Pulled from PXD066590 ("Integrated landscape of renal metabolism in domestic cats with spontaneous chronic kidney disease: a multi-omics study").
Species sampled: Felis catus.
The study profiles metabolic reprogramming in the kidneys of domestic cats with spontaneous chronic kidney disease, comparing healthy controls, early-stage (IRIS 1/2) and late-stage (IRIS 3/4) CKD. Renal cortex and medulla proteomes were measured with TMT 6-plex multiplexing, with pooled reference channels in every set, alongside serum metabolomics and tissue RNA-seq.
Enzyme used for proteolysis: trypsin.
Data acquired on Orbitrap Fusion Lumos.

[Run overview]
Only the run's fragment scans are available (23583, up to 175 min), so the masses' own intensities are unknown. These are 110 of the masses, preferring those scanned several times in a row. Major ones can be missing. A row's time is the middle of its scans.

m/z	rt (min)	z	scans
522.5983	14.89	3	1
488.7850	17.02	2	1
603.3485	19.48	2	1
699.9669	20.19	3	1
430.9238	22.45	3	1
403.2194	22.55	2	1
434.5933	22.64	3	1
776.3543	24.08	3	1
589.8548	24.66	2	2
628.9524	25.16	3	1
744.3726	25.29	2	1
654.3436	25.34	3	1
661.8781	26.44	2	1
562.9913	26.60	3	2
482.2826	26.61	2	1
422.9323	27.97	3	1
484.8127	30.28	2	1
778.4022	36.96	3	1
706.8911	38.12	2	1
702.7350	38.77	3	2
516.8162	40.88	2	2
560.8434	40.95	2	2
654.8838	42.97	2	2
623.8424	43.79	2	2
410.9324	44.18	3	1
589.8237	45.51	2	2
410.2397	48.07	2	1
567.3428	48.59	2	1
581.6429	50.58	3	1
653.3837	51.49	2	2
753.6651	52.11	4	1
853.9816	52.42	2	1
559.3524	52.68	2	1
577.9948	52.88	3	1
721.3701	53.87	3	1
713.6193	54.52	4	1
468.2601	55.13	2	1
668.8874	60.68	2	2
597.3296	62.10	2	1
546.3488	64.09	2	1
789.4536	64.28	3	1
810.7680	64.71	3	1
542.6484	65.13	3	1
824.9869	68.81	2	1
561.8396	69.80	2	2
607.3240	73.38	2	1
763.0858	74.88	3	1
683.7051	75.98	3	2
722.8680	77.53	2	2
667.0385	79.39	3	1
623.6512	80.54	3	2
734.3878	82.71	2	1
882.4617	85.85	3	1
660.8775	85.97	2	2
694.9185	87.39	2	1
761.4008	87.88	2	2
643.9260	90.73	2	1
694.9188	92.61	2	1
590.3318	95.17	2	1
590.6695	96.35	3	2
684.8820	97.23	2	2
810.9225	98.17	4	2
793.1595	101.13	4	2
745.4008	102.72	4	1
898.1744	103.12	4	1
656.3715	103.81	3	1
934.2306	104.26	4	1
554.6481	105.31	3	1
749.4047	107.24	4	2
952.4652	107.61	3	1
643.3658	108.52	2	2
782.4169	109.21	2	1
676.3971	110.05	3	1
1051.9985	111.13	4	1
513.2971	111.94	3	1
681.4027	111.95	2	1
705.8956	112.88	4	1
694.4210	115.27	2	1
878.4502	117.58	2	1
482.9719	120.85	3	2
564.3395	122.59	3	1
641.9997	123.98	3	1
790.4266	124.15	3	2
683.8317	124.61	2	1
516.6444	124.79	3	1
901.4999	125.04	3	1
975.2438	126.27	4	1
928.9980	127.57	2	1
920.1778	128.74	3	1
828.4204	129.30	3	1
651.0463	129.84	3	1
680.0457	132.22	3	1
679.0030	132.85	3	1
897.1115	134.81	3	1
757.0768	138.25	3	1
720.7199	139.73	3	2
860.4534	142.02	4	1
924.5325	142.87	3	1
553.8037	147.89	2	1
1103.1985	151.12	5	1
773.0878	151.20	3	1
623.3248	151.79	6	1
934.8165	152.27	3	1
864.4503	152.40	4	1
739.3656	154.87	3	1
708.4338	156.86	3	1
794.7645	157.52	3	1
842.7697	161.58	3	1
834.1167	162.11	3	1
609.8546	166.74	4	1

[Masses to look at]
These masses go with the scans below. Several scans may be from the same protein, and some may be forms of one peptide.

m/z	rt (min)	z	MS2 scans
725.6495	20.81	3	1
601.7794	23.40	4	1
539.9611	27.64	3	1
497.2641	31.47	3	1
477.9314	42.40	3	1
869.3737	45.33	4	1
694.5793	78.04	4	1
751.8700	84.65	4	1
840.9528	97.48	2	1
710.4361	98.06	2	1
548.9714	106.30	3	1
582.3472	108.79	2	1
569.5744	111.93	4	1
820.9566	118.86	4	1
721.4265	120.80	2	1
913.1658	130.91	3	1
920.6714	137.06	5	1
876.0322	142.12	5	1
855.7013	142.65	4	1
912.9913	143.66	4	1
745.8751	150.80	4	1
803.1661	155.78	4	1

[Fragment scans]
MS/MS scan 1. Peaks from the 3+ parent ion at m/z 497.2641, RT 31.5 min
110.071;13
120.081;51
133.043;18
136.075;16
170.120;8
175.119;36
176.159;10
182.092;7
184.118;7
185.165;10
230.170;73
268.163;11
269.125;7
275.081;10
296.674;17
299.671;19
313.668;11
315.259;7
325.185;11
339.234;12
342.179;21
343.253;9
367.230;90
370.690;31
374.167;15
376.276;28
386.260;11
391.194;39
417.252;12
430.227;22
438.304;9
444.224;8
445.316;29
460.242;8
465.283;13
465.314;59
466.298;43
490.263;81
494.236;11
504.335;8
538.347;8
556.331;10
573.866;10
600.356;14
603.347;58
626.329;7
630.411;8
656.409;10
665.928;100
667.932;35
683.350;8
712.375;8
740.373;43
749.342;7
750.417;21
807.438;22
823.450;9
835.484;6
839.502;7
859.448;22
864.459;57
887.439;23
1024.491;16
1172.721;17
Marked peaks: 110.07 -> imm(H), 120.08 -> imm(F), 133.04 -> imm(C(cam)), 175.12 -> y1, 184.12 -> b1^2, 230.17 -> cleaved tag, 275.08 -> internal C(cam)GG, 313.67 -> b3^2, 339.23 -> a1, 342.18 -> b4^2, 367.23 -> b1, 370.69 -> b5^2, 374.17 -> y3-NH3, 391.19 -> y3, 417.25 -> internal GFLV, 438.30 -> a2, 444.22 -> b6^2, 466.30 -> b2, 490.26 -> y4, 603.35 -> y5, 626.33 -> b3, 683.35 -> b4, 712.38 -> a5, 740.37 -> b5, 750.42 -> y6, 807.44 -> y7, 859.45 -> a6, 864.46 -> y8, 887.44 -> b6, 1024.49 -> y9
Best candidate: (tmt)-HVC(cam)GGFLVSER 99%

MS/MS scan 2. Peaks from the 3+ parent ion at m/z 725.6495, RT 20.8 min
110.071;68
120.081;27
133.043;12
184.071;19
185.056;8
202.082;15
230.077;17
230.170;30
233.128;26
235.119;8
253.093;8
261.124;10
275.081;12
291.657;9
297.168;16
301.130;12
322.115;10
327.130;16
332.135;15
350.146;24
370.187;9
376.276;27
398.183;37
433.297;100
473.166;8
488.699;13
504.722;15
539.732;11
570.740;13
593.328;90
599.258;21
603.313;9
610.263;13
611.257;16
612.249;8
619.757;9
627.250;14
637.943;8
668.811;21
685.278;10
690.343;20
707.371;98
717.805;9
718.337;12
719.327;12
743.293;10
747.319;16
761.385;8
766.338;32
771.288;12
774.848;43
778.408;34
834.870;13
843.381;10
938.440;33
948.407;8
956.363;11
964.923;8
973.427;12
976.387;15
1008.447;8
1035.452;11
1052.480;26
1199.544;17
Marked peaks: 110.07 -> imm(H), 120.08 -> imm(F), 133.04 -> imm(C(cam)), 202.08 -> a2, 230.08 -> b2, 230.17 -> cleaved tag, 233.13 -> internal PY-CO, 235.12 -> internal HP, 253.09 -> internal DH, 261.12 -> internal PY, 275.08 -> internal NC(cam), 297.17 -> y3^2, 301.13 -> internal YH, 327.13 -> b3, 350.15 -> internal HPD, 376.28 -> y1, 398.18 -> internal PYH, 433.30 -> y2, 473.17 -> b4-NH3, 488.70 -> b8^2, 593.33 -> y3, 599.26 -> a5, 610.26 -> internal PYHPD, 611.26 -> internal PDHFN, 627.25 -> b5, 668.81 -> y9^2, 690.34 -> y4-NH3, 707.37 -> y4, 717.81 -> y10-NH3^2, 747.32 -> internal PYHPDH, 761.39 -> y5-NH3, 766.34 -> y11-NH3^2, 771.29 -> internal PDHFNC(cam), 774.85 -> y11^2, 778.41 -> y5, 834.87 -> y12-NH3^2, 843.38 -> y12^2, 938.44 -> y6, 964.92 -> y14-NH3^2, 973.43 -> y14^2, 976.39 -> b8, 1035.45 -> y7-NH3, 1052.48 -> y7, 1199.54 -> y8
Best candidate: NDPYHPDHFNC(cam)ANC(cam)GK(tmt) 99%

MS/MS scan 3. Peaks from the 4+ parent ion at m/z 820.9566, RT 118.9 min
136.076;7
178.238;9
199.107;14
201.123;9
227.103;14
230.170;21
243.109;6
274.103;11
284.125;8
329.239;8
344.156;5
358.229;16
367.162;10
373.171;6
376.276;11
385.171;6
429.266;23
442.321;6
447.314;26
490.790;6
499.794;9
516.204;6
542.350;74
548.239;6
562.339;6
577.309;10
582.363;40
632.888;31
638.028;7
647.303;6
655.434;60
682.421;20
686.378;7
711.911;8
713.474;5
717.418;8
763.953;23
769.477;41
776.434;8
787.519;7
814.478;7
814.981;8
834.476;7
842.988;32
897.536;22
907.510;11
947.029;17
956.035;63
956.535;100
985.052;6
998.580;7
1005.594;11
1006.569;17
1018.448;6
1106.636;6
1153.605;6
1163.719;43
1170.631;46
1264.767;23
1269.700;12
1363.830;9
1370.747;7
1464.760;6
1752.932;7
Marked peaks: 136.08 -> imm(Y), 199.11 -> internal TP, 201.12 -> internal VT, 227.10 -> internal PE, 230.17 -> cleaved tag, 243.11 -> internal NQ, 274.10 -> internal TGD, 284.13 -> internal PEG, 344.16 -> internal NQT, 358.23 -> b1, 373.17 -> internal TGDV, 376.28 -> y1, 385.17 -> internal TPEG, 429.27 -> b2, 447.31 -> y2, 542.35 -> b3, 548.24 -> internal PEGTY, 562.34 -> y3, 582.36 -> y6^2, 632.89 -> y7^2, 647.30 -> internal PEGTYV, 655.43 -> b4, 682.42 -> y8^2, 717.42 -> internal PFK(tmt)D, 763.95 -> y9^2, 769.48 -> b5, 814.48 -> y10^2, 814.98 -> y10^2 13C, 834.48 -> y11-NH3^2, 842.99 -> y11^2, 897.54 -> b6, 907.51 -> y12^2, 947.03 -> y13-H2O^2, 956.04 -> y13^2, 956.54 -> y13^2 13C, 998.58 -> b7, 1153.61 -> b9-NH3, 1163.72 -> y6, 1170.63 -> b9, 1264.77 -> y7, 1269.70 -> b10, 1363.83 -> y8, 1370.75 -> b11
Best candidate: (tmt)-QALLNQTGDVTPEGTYVTPFK(tmt)DAK(tmt) 99%

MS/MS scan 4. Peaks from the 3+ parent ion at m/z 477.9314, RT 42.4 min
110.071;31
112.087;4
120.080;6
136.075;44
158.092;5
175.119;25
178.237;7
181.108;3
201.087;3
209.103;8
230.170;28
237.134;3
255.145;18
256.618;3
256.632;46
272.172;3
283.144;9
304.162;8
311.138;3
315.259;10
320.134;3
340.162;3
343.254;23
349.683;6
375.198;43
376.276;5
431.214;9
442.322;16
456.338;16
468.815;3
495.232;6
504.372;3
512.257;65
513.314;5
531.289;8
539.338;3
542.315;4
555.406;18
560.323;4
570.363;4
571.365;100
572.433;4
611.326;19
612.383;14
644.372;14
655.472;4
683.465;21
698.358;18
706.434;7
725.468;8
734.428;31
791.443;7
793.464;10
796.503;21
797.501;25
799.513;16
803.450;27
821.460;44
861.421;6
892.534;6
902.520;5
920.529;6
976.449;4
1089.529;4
Marked peaks: 110.07 -> imm(H), 112.09 -> imm(R-NH3), 136.08 -> imm(Y), 158.09 -> y1-NH3, 175.12 -> y1, 181.11 -> internal HA-CO, 201.09 -> internal AE, 209.10 -> internal HA, 230.17 -> cleaved tag, 237.13 -> internal VH, 256.63 -> y4^2, 304.16 -> y2, 315.26 -> a1, 343.25 -> b1, 349.68 -> y6^2, 375.20 -> y3, 431.21 -> y7^2, 456.34 -> b2, 495.23 -> y4-NH3, 512.26 -> y4, 571.37 -> b3, 611.33 -> y5, 698.36 -> y6, 706.43 -> a4, 734.43 -> b4, 793.46 -> a5, 803.45 -> b5-H2O, 821.46 -> b5, 861.42 -> y7, 892.53 -> a6, 902.52 -> b6-H2O, 920.53 -> b6, 976.45 -> y8, 1089.53 -> y9
Best candidate: (tmt)-ILDYSVHAER 99%

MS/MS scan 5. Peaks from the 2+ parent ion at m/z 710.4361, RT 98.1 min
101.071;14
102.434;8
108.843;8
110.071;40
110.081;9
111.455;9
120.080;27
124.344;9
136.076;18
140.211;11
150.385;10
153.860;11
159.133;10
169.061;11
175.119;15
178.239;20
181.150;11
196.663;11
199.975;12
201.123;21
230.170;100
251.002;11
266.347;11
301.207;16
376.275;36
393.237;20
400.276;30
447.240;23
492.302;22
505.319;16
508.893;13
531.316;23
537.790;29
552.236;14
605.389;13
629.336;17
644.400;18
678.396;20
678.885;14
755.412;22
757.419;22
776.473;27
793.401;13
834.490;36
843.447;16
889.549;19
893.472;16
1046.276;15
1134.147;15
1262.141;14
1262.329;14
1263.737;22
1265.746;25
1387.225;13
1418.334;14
Marked peaks: 230.17 -> cleaved tag, 301.21 -> b1, 376.28 -> y1, 400.28 -> b2, 505.32 -> y2, 531.32 -> b3, 644.40 -> b4, 776.47 -> y5, 889.55 -> y6
Best candidate: (tmt)-AVMISAIEK(tmt) 99%

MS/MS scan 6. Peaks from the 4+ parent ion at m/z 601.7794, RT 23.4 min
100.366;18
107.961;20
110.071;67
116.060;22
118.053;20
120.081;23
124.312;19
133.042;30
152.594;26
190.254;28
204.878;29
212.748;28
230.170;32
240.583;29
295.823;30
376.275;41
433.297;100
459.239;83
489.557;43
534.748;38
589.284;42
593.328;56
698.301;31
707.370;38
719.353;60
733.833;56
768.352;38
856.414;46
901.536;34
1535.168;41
Compared with scan 2, this peptide measures about 229.16 Da heavier. The peaks in common include scan 2's y1, y2, y3 and y4. Shifted by that mass: scan 2's b2 to 459.24, b5 to 856.41.
Marked peaks: 110.07 -> imm(H), 120.08 -> imm(F), 133.04 -> imm(C(cam)), 230.17 -> cleaved tag, 376.28 -> y1, 433.30 -> y2, 459.24 -> b2, 489.56 -> b10^3, 534.75 -> b7^2, 593.33 -> y3, 707.37 -> y4, 719.35 -> b4, 733.83 -> b10^2, 856.41 -> b5
Best candidate: (tmt)-NDPYHPDHFNC(cam)ANC(cam)GK(tmt) 99%

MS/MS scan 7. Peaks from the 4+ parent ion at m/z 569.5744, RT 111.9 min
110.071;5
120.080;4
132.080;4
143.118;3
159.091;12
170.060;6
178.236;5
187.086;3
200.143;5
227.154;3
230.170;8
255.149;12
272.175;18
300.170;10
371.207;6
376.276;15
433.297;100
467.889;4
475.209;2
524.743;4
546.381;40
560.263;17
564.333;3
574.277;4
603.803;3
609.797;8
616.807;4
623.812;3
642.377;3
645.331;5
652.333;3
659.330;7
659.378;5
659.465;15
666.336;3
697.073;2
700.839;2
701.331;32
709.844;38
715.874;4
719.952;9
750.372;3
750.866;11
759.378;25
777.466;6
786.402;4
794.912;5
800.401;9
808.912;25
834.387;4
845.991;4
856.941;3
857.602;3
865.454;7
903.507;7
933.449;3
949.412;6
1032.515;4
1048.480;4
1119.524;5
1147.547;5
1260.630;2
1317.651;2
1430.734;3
Marked peaks: 110.07 -> imm(H), 159.09 -> imm(W), 230.17 -> cleaved tag, 272.18 -> a2, 300.17 -> b2, 371.21 -> b3, 376.28 -> y1, 433.30 -> y2, 546.38 -> y3, 564.33 -> y13^3, 603.80 -> b10^2, 652.33 -> b11^2, 659.38 -> y16^3, 659.47 -> y4, 697.07 -> y17^3, 700.84 -> b12-H2O^2, 701.33 -> b12-NH3^2, 709.84 -> b12^2, 719.95 -> y11^2, 750.37 -> b13-H2O^2, 750.87 -> b13-NH3^2, 759.38 -> b13^2, 777.47 -> y12^2, 800.40 -> b14-NH3^2, 808.91 -> b14^2, 845.99 -> y13^2, 856.94 -> b15-NH3^2, 857.60 -> y6, 865.45 -> b15^2, 903.51 -> y14^2
Best candidate: WLAVDHDNVRPDVVLLGK(tmt) 99%

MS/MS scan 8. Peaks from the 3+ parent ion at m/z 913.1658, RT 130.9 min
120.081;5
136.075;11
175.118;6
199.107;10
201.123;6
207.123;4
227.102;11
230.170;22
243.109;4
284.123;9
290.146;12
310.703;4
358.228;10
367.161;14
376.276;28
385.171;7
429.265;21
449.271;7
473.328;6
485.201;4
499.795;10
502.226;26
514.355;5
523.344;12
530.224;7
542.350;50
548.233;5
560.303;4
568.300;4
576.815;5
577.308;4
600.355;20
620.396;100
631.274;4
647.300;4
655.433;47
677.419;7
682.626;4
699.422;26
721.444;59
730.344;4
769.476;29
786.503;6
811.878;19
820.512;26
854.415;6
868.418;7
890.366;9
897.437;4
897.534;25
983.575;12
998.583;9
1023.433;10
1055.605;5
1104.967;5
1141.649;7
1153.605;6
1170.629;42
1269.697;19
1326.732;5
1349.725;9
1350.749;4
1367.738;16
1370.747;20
Against scan 3, the neutral mass is about 543.32 Da lighter. Recurring here: scan 3's b4, b5, b6, b7, b9, b10, b11 and y1. Shifted by that mass, divided by the ion's charge: scan 3's y6 to 620.40 (y3 here), y6^2 to 310.70 (y3^2 here), y7 to 721.44 (y4 here), y8 to 820.51 (y5 here).
Marked peaks: 120.08 -> imm(F), 136.08 -> imm(Y), 199.11 -> internal TP, 201.12 -> internal VT, 227.10 -> internal PE, 230.17 -> cleaved tag, 243.11 -> internal NQ, 284.12 -> internal PEG, 310.70 -> y3^2, 358.23 -> b1, 376.28 -> y1, 385.17 -> internal TPEG, 429.27 -> b2, 514.36 -> a3, 523.34 -> y2, 542.35 -> b3, 548.23 -> internal PEGTY, 620.40 -> y3, 647.30 -> internal PEGTYV, 655.43 -> b4, 721.44 -> y4, 769.48 -> b5, 820.51 -> y5, 897.53 -> b6, 983.58 -> y6, 998.58 -> b7, 1055.61 -> b8, 1141.65 -> y8, 1153.61 -> b9-NH3, 1170.63 -> b9, 1269.70 -> b10, 1349.73 -> y10-H2O, 1367.74 -> y10, 1370.75 -> b11
Best candidate: (tmt)-QALLNQTGDVTPEGTYVTPFK(tmt) 99%
Likely co-fragmented peptide: (tmt)-LQEVPHEGPMC(cam)DLLWSDPDDR (3+), giving 175.12 -> y1, 290.15 -> y2, 502.23 -> y4, 600.36 -> b3, 699.42 -> b4, 890.37 -> y7

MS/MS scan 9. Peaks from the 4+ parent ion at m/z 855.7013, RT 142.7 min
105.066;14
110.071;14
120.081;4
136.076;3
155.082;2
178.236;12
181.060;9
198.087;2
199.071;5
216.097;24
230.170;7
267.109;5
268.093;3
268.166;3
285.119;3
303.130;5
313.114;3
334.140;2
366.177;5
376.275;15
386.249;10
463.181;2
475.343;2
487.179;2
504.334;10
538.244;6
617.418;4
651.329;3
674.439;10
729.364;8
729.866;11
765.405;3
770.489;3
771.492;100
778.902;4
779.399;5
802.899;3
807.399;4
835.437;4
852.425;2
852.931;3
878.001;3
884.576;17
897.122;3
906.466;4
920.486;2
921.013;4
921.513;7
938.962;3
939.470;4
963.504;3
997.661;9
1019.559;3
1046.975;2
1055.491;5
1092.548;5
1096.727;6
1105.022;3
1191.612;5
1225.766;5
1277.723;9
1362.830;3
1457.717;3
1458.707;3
Marked peaks: 110.07 -> imm(H), 120.08 -> imm(F), 155.08 -> internal PG, 198.09 -> b2-H2O, 199.07 -> b2-NH3, 216.10 -> b2, 230.17 -> cleaved tag, 267.11 -> internal HE, 268.17 -> internal LPG, 285.12 -> b3-H2O, 303.13 -> b3, 366.18 -> internal EVH, 376.28 -> y1, 386.25 -> y5^2, 487.18 -> b5-NH3, 504.33 -> y2, 538.24 -> internal PTAMH, 617.42 -> y3, 651.33 -> internal PTAMHI, 674.44 -> y4, 771.49 -> y5, 884.58 -> y6, 997.66 -> y7, 1096.73 -> y8, 1225.77 -> y9, 1362.83 -> y10
Best candidate: SQSSNDTFPTAMHIAAAVEVHEVLLPGLQK(tmt) 90%

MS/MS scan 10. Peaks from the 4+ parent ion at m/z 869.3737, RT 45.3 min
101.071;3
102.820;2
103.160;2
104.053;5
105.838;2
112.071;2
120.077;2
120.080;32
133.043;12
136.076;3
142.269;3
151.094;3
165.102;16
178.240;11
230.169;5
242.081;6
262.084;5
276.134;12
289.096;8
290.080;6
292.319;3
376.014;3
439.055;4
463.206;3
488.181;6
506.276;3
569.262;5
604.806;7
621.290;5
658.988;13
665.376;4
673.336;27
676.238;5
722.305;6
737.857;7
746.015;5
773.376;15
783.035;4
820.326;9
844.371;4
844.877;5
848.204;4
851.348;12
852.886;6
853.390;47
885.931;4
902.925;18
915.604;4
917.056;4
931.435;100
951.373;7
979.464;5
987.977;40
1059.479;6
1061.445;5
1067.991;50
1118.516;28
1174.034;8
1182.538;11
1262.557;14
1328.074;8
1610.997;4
Marked peaks: 101.07 -> imm(Q), 104.05 -> imm(M), 120.08 -> imm(F), 133.04 -> imm(C(cam)), 230.17 -> cleaved tag, 262.08 -> internal TC(cam), 276.13 -> b2, 289.10 -> internal C(cam)Q, 290.08 -> internal C(cam)E, 463.21 -> y3, 488.18 -> internal PTC(cam)E, 569.26 -> y11^3, 604.81 -> y7^2, 621.29 -> y13^3, 658.99 -> y14^3, 673.34 -> y8^2, 722.31 -> y5, 737.86 -> y9^2, 746.02 -> y16^3, 773.38 -> y10^2, 820.33 -> b7, 844.88 -> y11-NH3^2, 851.35 -> y6, 853.39 -> y11^2, 902.93 -> y12^2, 931.44 -> y13^2, 951.37 -> b8, 979.46 -> y14-NH3^2, 987.98 -> y14^2, 1059.48 -> y15-NH3^2, 1067.99 -> y15^2, 1118.52 -> y16^2, 1174.03 -> y17-NH3^2, 1182.54 -> y17^2, 1262.56 -> y18^2, 1328.07 -> y19^2
Best candidate: FQGPTC(cam)EMC(cam)QTC(cam)LGVC(cam)AEHK(tmt)EC(cam)VQC(cam)R 99%

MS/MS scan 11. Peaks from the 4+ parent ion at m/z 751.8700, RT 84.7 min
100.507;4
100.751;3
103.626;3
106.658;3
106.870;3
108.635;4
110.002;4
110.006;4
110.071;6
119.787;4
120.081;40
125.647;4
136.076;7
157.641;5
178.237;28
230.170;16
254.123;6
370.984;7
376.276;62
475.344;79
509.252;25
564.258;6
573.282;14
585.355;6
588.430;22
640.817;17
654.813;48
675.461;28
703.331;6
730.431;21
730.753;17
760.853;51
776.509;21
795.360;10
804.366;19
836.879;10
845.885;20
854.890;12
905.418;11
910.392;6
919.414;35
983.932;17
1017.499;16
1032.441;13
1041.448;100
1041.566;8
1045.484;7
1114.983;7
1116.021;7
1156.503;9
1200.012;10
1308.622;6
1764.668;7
Marked peaks: 110.07 -> imm(H), 120.08 -> imm(F), 136.08 -> imm(Y), 230.17 -> cleaved tag, 376.28 -> y1, 475.34 -> y2, 509.25 -> b6^2, 573.28 -> b7^2, 588.43 -> y3, 654.81 -> b8^2, 675.46 -> y4, 760.85 -> b10^2, 776.51 -> y5, 795.36 -> b11-H2O^2, 804.37 -> b11^2, 845.89 -> b12-H2O^2, 854.89 -> b12^2, 919.41 -> b13^2, 983.93 -> b14^2, 1017.50 -> b6, 1032.44 -> b15-H2O^2, 1041.45 -> b15^2, 1114.98 -> b16^2, 1156.50 -> b17-H2O^2, 1200.01 -> b18-H2O^2, 1308.62 -> b8
Best candidate: (tmt)-SHRYEDQYPDSTEEDFTSLVK(tmt) 99%

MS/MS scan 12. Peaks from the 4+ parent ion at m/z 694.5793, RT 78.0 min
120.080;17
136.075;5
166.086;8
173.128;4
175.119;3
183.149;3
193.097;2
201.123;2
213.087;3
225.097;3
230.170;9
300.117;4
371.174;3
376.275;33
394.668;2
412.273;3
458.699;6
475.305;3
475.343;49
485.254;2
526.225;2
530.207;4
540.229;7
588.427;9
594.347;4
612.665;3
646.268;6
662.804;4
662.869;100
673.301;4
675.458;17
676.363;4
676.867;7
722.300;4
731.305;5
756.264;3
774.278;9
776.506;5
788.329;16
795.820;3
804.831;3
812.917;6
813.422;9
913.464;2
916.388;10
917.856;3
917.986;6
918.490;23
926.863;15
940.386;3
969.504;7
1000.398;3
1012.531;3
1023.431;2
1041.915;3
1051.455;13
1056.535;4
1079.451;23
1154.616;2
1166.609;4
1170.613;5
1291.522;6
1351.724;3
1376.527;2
Compared with scan 11, this peptide measures about 229.16 Da lighter. Shared peaks include that scan's y1, y2, y3, y4 and y5. Moved by the same mass, divided by the ion's charge: that scan's b6 to 788.33, b6^2 to 394.67, b7^2 to 458.70, b8 to 1079.45, b8^2 to 540.23.
Marked peaks: 120.08 -> imm(F), 136.08 -> imm(Y), 173.13 -> internal SL-CO, 201.12 -> internal SL, 213.09 -> internal PD, 225.10 -> b2, 230.17 -> cleaved tag, 300.12 -> internal PDS, 376.28 -> y1, 394.67 -> b6^2, 458.70 -> b7^2, 475.34 -> y2, 530.21 -> internal PDSTE, 540.23 -> b8^2, 588.43 -> y3, 646.27 -> b10^2, 673.30 -> b5, 675.46 -> y4, 731.31 -> b12-H2O^2, 776.51 -> y5, 788.33 -> b6, 795.82 -> b13-H2O^2, 804.83 -> b13^2, 916.39 -> b7, 917.86 -> b15-H2O^2, 926.86 -> b15^2, 1000.40 -> b16^2, 1041.92 -> b17-H2O^2, 1051.46 -> a8, 1079.45 -> b8, 1291.52 -> b10
Best candidate: SHRYEDQYPDSTEEDFTSLVK(tmt) 99%

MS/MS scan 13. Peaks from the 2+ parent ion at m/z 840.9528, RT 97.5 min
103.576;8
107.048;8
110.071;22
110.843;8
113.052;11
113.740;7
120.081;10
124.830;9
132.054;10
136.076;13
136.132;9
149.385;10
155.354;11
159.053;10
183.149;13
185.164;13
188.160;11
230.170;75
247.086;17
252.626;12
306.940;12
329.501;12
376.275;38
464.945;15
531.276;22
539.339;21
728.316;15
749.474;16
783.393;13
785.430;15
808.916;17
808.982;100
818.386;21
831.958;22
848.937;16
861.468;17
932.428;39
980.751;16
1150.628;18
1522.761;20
Marked peaks: 136.08 -> imm(Y), 230.17 -> cleaved tag, 376.28 -> y1, 531.28 -> b2, 539.34 -> y2, 749.47 -> y4, 818.39 -> b5, 932.43 -> b6, 1150.63 -> y8
Best candidate: (tmt)-WDTGENPIYK(tmt) 99%

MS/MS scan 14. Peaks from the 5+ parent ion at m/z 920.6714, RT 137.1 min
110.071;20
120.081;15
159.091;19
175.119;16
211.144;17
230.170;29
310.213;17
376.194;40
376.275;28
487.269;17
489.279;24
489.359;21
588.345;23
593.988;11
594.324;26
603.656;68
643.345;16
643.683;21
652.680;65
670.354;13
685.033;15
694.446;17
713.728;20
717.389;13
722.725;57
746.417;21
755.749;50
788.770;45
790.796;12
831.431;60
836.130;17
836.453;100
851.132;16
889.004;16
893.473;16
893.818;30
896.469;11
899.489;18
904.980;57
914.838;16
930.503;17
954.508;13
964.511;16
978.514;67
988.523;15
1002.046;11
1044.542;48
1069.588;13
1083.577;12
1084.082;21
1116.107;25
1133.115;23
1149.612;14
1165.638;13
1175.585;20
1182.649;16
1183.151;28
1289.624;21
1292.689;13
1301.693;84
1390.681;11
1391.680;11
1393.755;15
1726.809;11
Marked peaks: 110.07 -> imm(H), 120.08 -> imm(F), 159.09 -> imm(W), 175.12 -> y1, 211.14 -> internal PL, 230.17 -> cleaved tag, 310.21 -> internal PLV, 376.19 -> y3, 487.27 -> b3, 489.28 -> y4, 588.35 -> y5, 603.66 -> b13^3, 652.68 -> b14^3, 685.03 -> b15^3, 717.39 -> y6, 722.73 -> b16^3, 755.75 -> b17^3, 788.77 -> b18^3, 831.43 -> y7, 836.45 -> b12^2, 896.47 -> b13-NH3^2, 904.98 -> b13^2, 930.50 -> y8, 978.51 -> b14^2, 1044.54 -> y9, 1083.58 -> b16^2, 1084.08 -> b16^2 13C, 1133.12 -> b17^2, 1175.59 -> y10, 1182.65 -> b18^2, 1183.15 -> b18^2 13C, 1289.62 -> y11, 1390.68 -> y12, 1391.68 -> y12 13C
Best candidate: (tmt)-AADEVAEGK(tmt)LNDHFPLVVWQTGSGTQTNMNVNEVISNR 99%

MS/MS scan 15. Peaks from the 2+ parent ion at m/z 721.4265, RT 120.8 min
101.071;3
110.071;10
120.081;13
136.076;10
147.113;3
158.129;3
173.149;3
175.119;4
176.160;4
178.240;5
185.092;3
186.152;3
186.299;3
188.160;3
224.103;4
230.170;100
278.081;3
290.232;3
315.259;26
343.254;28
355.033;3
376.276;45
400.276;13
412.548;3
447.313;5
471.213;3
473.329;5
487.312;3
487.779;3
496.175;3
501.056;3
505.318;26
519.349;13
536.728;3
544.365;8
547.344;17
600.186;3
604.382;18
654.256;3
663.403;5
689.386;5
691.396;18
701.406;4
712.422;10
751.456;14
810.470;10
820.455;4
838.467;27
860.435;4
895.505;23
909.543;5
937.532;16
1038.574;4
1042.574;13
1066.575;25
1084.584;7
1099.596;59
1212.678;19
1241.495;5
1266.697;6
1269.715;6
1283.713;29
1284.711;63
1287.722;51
Marked peaks: 120.08 -> imm(F), 230.17 -> cleaved tag, 315.26 -> a1, 343.25 -> b1, 376.28 -> y1, 400.28 -> b2, 487.31 -> y2-H2O, 505.32 -> y2, 519.35 -> a3, 547.34 -> b3, 604.38 -> y3, 663.40 -> a5, 691.40 -> b5, 712.42 -> parent-H2O^2, 751.46 -> y4, 810.47 -> a6, 820.46 -> b6-H2O, 838.47 -> b6, 895.51 -> y6, 909.54 -> a7, 937.53 -> b7, 1038.57 -> a8, 1042.57 -> y7, 1066.58 -> b8, 1099.60 -> y8
Best candidate: (tmt)-IGFGSFVEK(tmt) 98%

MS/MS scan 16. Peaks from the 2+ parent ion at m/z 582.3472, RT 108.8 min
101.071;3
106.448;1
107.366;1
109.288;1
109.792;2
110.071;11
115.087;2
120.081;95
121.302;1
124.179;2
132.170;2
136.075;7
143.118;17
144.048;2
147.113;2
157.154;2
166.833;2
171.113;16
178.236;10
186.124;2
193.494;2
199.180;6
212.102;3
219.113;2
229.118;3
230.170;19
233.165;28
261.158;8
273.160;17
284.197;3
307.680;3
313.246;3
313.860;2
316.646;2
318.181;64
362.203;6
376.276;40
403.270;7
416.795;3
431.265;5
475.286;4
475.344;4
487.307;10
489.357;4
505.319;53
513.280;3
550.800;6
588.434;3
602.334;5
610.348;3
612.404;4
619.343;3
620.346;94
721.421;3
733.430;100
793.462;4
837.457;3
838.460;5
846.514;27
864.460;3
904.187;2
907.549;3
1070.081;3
Marked peaks: 120.08 -> imm(F), 143.12 -> a2, 171.11 -> b2, 229.12 -> internal ID, 230.17 -> cleaved tag, 233.17 -> internal LF-CO, 261.16 -> internal LF, 318.18 -> b3, 376.28 -> y1, 403.27 -> a4, 431.27 -> b4, 487.31 -> y2-H2O, 505.32 -> y2, 602.33 -> y3-H2O, 620.35 -> y3, 733.43 -> y4, 846.51 -> y5
Best candidate: GLFIIDEK(tmt) 99%

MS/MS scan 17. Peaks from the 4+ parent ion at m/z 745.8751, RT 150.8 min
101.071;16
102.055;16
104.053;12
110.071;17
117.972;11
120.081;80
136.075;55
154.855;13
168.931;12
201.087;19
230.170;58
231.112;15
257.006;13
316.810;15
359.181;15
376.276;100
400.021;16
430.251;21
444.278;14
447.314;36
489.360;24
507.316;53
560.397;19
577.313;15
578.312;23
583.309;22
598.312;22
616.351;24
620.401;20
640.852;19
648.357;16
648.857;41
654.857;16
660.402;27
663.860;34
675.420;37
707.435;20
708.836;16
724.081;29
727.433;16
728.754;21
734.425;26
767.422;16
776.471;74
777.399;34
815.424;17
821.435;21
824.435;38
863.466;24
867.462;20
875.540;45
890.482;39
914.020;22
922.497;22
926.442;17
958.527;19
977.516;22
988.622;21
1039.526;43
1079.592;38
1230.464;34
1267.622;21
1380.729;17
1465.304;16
Marked peaks: 102.06 -> imm(E), 104.05 -> imm(M), 110.07 -> imm(H), 120.08 -> imm(F), 230.17 -> cleaved tag, 376.28 -> y1, 507.32 -> y2, 620.40 -> y3, 707.44 -> y4, 867.46 -> y5, 926.44 -> b9, 1039.53 -> b10, 1267.62 -> b12, 1380.73 -> b13
Best candidate: FEALAAHDALVELSGAMNTTAC(cam)SLMK(tmt) 90%

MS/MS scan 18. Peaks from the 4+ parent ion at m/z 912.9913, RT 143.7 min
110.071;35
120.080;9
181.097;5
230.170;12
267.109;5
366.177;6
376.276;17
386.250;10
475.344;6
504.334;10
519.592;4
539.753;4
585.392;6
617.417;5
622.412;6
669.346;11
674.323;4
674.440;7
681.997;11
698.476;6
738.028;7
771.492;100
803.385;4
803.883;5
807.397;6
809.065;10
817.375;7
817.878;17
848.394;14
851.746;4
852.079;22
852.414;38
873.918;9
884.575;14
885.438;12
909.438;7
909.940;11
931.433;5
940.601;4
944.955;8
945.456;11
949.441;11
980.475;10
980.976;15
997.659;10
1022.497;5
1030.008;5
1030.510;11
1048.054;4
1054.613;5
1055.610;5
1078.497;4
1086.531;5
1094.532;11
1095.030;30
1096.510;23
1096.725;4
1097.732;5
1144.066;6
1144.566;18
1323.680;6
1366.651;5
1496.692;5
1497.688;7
Compared with scan 9, this peptide measures about 229.16 Da heavier. The peaks in common include scan 9's y2, y3, y4, y5, y5^2, y6, y7 and y8.
Marked peaks: 110.07 -> imm(H), 120.08 -> imm(F), 230.17 -> cleaved tag, 267.11 -> internal HE, 366.18 -> internal EVH, 376.28 -> y1, 386.25 -> y5^2, 504.33 -> y2, 617.42 -> y3, 674.44 -> y4, 771.49 -> y5, 817.38 -> b13^2, 848.39 -> b6, 851.75 -> b22^3, 873.92 -> b14^2, 884.58 -> y6, 909.44 -> b15^2, 909.94 -> b15^2 13C, 931.43 -> b7-H2O, 944.96 -> b16^2, 945.46 -> b16^2 13C, 949.44 -> b7, 980.48 -> b17^2, 980.98 -> b17^2 13C, 997.66 -> y7, 1030.01 -> b18^2, 1030.51 -> b18^2 13C, 1078.50 -> b8-H2O, 1094.53 -> b19^2, 1096.51 -> b8, 1096.73 -> y8, 1097.73 -> y8 13C, 1144.07 -> b20^2, 1496.69 -> b12, 1497.69 -> b12 13C
Best candidate: (tmt)-SQSSNDTFPTAMHIAAAVEVHEVLLPGLQK(tmt) 99%

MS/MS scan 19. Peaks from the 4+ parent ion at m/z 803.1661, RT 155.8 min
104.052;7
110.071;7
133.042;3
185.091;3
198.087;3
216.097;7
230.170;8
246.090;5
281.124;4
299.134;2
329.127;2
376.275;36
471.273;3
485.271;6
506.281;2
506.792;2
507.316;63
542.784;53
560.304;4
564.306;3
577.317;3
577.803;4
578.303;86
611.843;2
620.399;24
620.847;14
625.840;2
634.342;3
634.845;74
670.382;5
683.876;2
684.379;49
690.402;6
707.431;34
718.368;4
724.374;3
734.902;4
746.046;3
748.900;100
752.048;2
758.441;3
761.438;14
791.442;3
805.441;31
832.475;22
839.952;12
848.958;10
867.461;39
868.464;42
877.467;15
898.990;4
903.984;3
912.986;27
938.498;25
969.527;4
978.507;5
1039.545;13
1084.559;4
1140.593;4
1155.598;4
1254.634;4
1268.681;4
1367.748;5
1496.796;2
Against scan 17, the neutral mass is about 229.16 Da heavier. The peaks in common include scan 17's y1, y2, y3, y4 and y5. Shifted by that mass: that scan's b9 to 1155.60, b10 to 1268.68, b12 to 1496.80.
Marked peaks: 104.05 -> imm(M), 110.07 -> imm(H), 133.04 -> imm(C(cam)), 198.09 -> internal NT-H2O, 216.10 -> internal NT, 230.17 -> cleaved tag, 246.09 -> internal MN, 376.28 -> y1, 485.27 -> b7^2, 506.28 -> b2, 507.32 -> y2, 542.78 -> b8^2, 577.32 -> b3, 578.30 -> b9^2, 620.40 -> y3, 625.84 -> b10-H2O^2, 634.85 -> b10^2, 684.38 -> b11^2, 690.40 -> b4, 707.43 -> y4, 748.90 -> b12^2, 761.44 -> b5, 805.44 -> b13^2, 832.48 -> b6, 839.95 -> b14-H2O^2, 848.96 -> b14^2, 867.46 -> y5, 868.46 -> b15-H2O^2, 877.47 -> b15^2, 903.98 -> b16-H2O^2, 912.99 -> b16^2, 938.50 -> y6, 969.53 -> b7, 978.51 -> b17^2, 1039.55 -> y7, 1084.56 -> b8, 1140.59 -> y8, 1155.60 -> b9, 1254.63 -> y9, 1268.68 -> b10, 1367.75 -> b11, 1496.80 -> b12
Best candidate: (tmt)-FEALAAHDALVELSGAMNTTAC(cam)SLMK(tmt) 99%

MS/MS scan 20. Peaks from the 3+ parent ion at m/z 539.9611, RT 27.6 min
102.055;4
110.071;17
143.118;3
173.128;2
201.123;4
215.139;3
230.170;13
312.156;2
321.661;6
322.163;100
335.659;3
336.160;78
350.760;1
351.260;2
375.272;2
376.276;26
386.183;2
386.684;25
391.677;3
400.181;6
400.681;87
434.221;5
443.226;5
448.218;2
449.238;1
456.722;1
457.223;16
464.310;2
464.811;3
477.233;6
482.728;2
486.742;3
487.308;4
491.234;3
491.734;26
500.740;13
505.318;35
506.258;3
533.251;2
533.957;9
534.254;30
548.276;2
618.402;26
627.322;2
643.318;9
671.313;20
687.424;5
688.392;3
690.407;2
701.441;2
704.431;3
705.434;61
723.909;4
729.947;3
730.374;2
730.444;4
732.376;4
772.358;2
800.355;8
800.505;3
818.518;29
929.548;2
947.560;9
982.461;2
Marked peaks: 102.06 -> imm(E), 110.07 -> imm(H), 173.13 -> internal LS-CO, 201.12 -> internal LS, 230.17 -> cleaved tag, 336.16 -> b4^2, 376.28 -> y1, 391.68 -> b5-H2O^2, 400.68 -> b5^2, 448.22 -> b6-H2O^2, 449.24 -> a2, 457.22 -> b6^2, 477.23 -> b2, 487.31 -> y2-H2O, 491.73 -> b7-H2O^2, 500.74 -> b7^2, 505.32 -> y2, 506.26 -> a3, 533.96 -> parent-H2O^3, 534.25 -> b3, 548.28 -> b8-H2O^2, 618.40 -> y3, 643.32 -> a4, 671.31 -> b4, 687.42 -> y4-H2O, 705.43 -> y4, 772.36 -> a5, 800.36 -> b5, 800.51 -> y5-H2O, 818.52 -> y5, 929.55 -> y6-H2O, 947.56 -> y6, 982.46 -> b7-H2O
Best candidate: (tmt)-SC(cam)GHELSLEK(tmt) 99%

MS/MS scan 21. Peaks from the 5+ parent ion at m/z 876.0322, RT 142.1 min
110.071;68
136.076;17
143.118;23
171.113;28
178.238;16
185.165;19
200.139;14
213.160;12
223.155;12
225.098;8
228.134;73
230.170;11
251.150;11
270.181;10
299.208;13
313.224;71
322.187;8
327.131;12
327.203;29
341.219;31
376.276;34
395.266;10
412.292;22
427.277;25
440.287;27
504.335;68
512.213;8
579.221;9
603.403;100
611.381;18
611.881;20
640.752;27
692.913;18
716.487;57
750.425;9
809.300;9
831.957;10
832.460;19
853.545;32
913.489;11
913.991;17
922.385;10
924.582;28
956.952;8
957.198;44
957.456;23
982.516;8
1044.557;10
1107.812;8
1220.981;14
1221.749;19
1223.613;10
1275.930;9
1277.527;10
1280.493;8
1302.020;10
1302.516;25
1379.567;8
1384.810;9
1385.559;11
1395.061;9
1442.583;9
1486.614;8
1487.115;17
Marked peaks: 110.07 -> imm(H), 136.08 -> imm(Y), 143.12 -> a2, 171.11 -> b2, 185.17 -> internal IV-CO, 200.14 -> a3, 213.16 -> internal IV, 223.16 -> internal HL-CO, 225.10 -> internal SH, 228.13 -> b3, 230.17 -> cleaved tag, 251.15 -> internal HL, 270.18 -> internal GIV, 313.22 -> a4, 322.19 -> internal IAH, 327.13 -> internal PND, 327.20 -> internal GGIV, 341.22 -> b4, 376.28 -> y1, 412.29 -> a5, 427.28 -> y5^2, 440.29 -> b5, 504.34 -> y2, 512.21 -> internal PNDGQ, 579.22 -> internal HYYD, 603.40 -> y3, 611.38 -> y9^2, 611.88 -> y9^2 13C, 692.91 -> y10^2, 716.49 -> y4, 750.43 -> y11^2, 831.96 -> y12^2, 832.46 -> y12^2 13C, 853.55 -> y5, 913.49 -> y13^2, 913.99 -> y13^2 13C, 924.58 -> y6, 957.46 -> b18-H2O^2, 1221.75 -> y9, 1384.81 -> y10
Best candidate: LGGIVLPNDGQC(cam)HLENDVYTMSHYYDYPSIAHLVQK(tmt) 90%

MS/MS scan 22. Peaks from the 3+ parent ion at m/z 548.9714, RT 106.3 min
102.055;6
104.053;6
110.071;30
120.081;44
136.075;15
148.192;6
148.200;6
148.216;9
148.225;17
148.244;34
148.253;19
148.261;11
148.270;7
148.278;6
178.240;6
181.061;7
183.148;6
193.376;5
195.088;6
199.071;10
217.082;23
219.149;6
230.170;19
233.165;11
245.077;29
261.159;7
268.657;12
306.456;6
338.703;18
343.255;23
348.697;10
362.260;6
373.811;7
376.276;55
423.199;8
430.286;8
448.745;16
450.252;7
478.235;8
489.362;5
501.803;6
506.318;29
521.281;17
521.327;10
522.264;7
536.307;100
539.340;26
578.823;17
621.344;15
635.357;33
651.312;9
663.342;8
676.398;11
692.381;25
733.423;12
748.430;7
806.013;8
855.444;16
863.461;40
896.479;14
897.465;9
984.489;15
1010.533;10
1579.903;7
Marked peaks: 110.07 -> imm(H), 120.08 -> imm(F), 230.17 -> cleaved tag, 268.66 -> y2^2, 376.28 -> y1, 423.20 -> internal LHGD, 522.26 -> b5, 536.31 -> y2, 635.36 -> b6, 748.43 -> b7, 863.46 -> b8, 897.47 -> y5, 1010.53 -> b9
Best candidate: VLHGDLIDFVC(cam)K(tmt) 99%

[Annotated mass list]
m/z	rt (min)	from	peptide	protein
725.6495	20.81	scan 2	NDPYHPDHFNC(cam)ANC(cam)GK(tmt)	LIMS1
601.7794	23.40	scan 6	(tmt)-NDPYHPDHFNC(cam)ANC(cam)GK(tmt)	LIMS1
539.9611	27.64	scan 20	(tmt)-SC(cam)GHELSLEK(tmt)	ACOX3
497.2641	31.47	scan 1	(tmt)-HVC(cam)GGFLVSER	MPP2
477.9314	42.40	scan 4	(tmt)-ILDYSVHAER	CNPY4
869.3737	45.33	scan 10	FQGPTC(cam)EMC(cam)QTC(cam)LGVC(cam)AEHK(tmt)EC(cam)VQC(cam)R	ITGB1
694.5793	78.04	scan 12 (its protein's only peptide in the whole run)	SHRYEDQYPDSTEEDFTSLVK(tmt)	SPP1 (rests on one peptide)
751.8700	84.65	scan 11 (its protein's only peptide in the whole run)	(tmt)-SHRYEDQYPDSTEEDFTSLVK(tmt)	SPP1 (rests on one peptide)
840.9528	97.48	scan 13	(tmt)-WDTGENPIYK(tmt)	ITGB1
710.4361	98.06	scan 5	(tmt)-AVMISAIEK(tmt)	SF3B3
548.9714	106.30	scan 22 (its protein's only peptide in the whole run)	VLHGDLIDFVC(cam)K(tmt)	F13B (rests on one peptide)
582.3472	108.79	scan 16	GLFIIDEK(tmt)	PRDX1
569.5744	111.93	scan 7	WLAVDHDNVRPDVVLLGK(tmt)	OAT
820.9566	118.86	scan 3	(tmt)-QALLNQTGDVTPEGTYVTPFK(tmt)DAK(tmt)	ACOX3
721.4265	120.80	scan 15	(tmt)-IGFGSFVEK(tmt)	ITGB1
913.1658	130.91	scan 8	(tmt)-QALLNQTGDVTPEGTYVTPFK(tmt)	ACOX3
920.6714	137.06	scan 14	(tmt)-AADEVAEGK(tmt)LNDHFPLVVWQTGSGTQTNMNVNEVISNR	Fumarate hydratase, mitochondrial (A0ABI7WHS5)
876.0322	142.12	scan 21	LGGIVLPNDGQC(cam)HLENDVYTMSHYYDYPSIAHLVQK(tmt)	ITGB1
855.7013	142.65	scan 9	SQSSNDTFPTAMHIAAAVEVHEVLLPGLQK(tmt)	Fumarate hydratase, mitochondrial (A0ABI7WHS5)
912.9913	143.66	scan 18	(tmt)-SQSSNDTFPTAMHIAAAVEVHEVLLPGLQK(tmt)	Fumarate hydratase, mitochondrial (A0ABI7WHS5)
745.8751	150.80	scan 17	FEALAAHDALVELSGAMNTTAC(cam)SLMK(tmt)	Fumarate hydratase, mitochondrial (A0ABI7WHS5)
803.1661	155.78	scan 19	(tmt)-FEALAAHDALVELSGAMNTTAC(cam)SLMK(tmt)	Fumarate hydratase, mitochondrial (A0ABI7WHS5)

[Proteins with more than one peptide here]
- Scans 3, 8 and 20: 3 peptides of Acyl-coenzyme A oxidase (ACOX3, A0ABI7Z2U2). These scans cover residues 64-73 and 271-294 of its 700 residues.
- Scans 9, 14, 17, 18 and 19: 3 peptides of Fumarate hydratase, mitochondrial (FH, A0ABI7WHS5). These scans cover residues 145-182, 206-235 and 334-359 of its 532 residues.
- Scans 10, 13, 15 and 21: 4 peptides of Integrin beta-1 (ITGB1, P53713). These scans cover residues 182-190, 290-325, 625-650 and 775-784 of its 798 residues.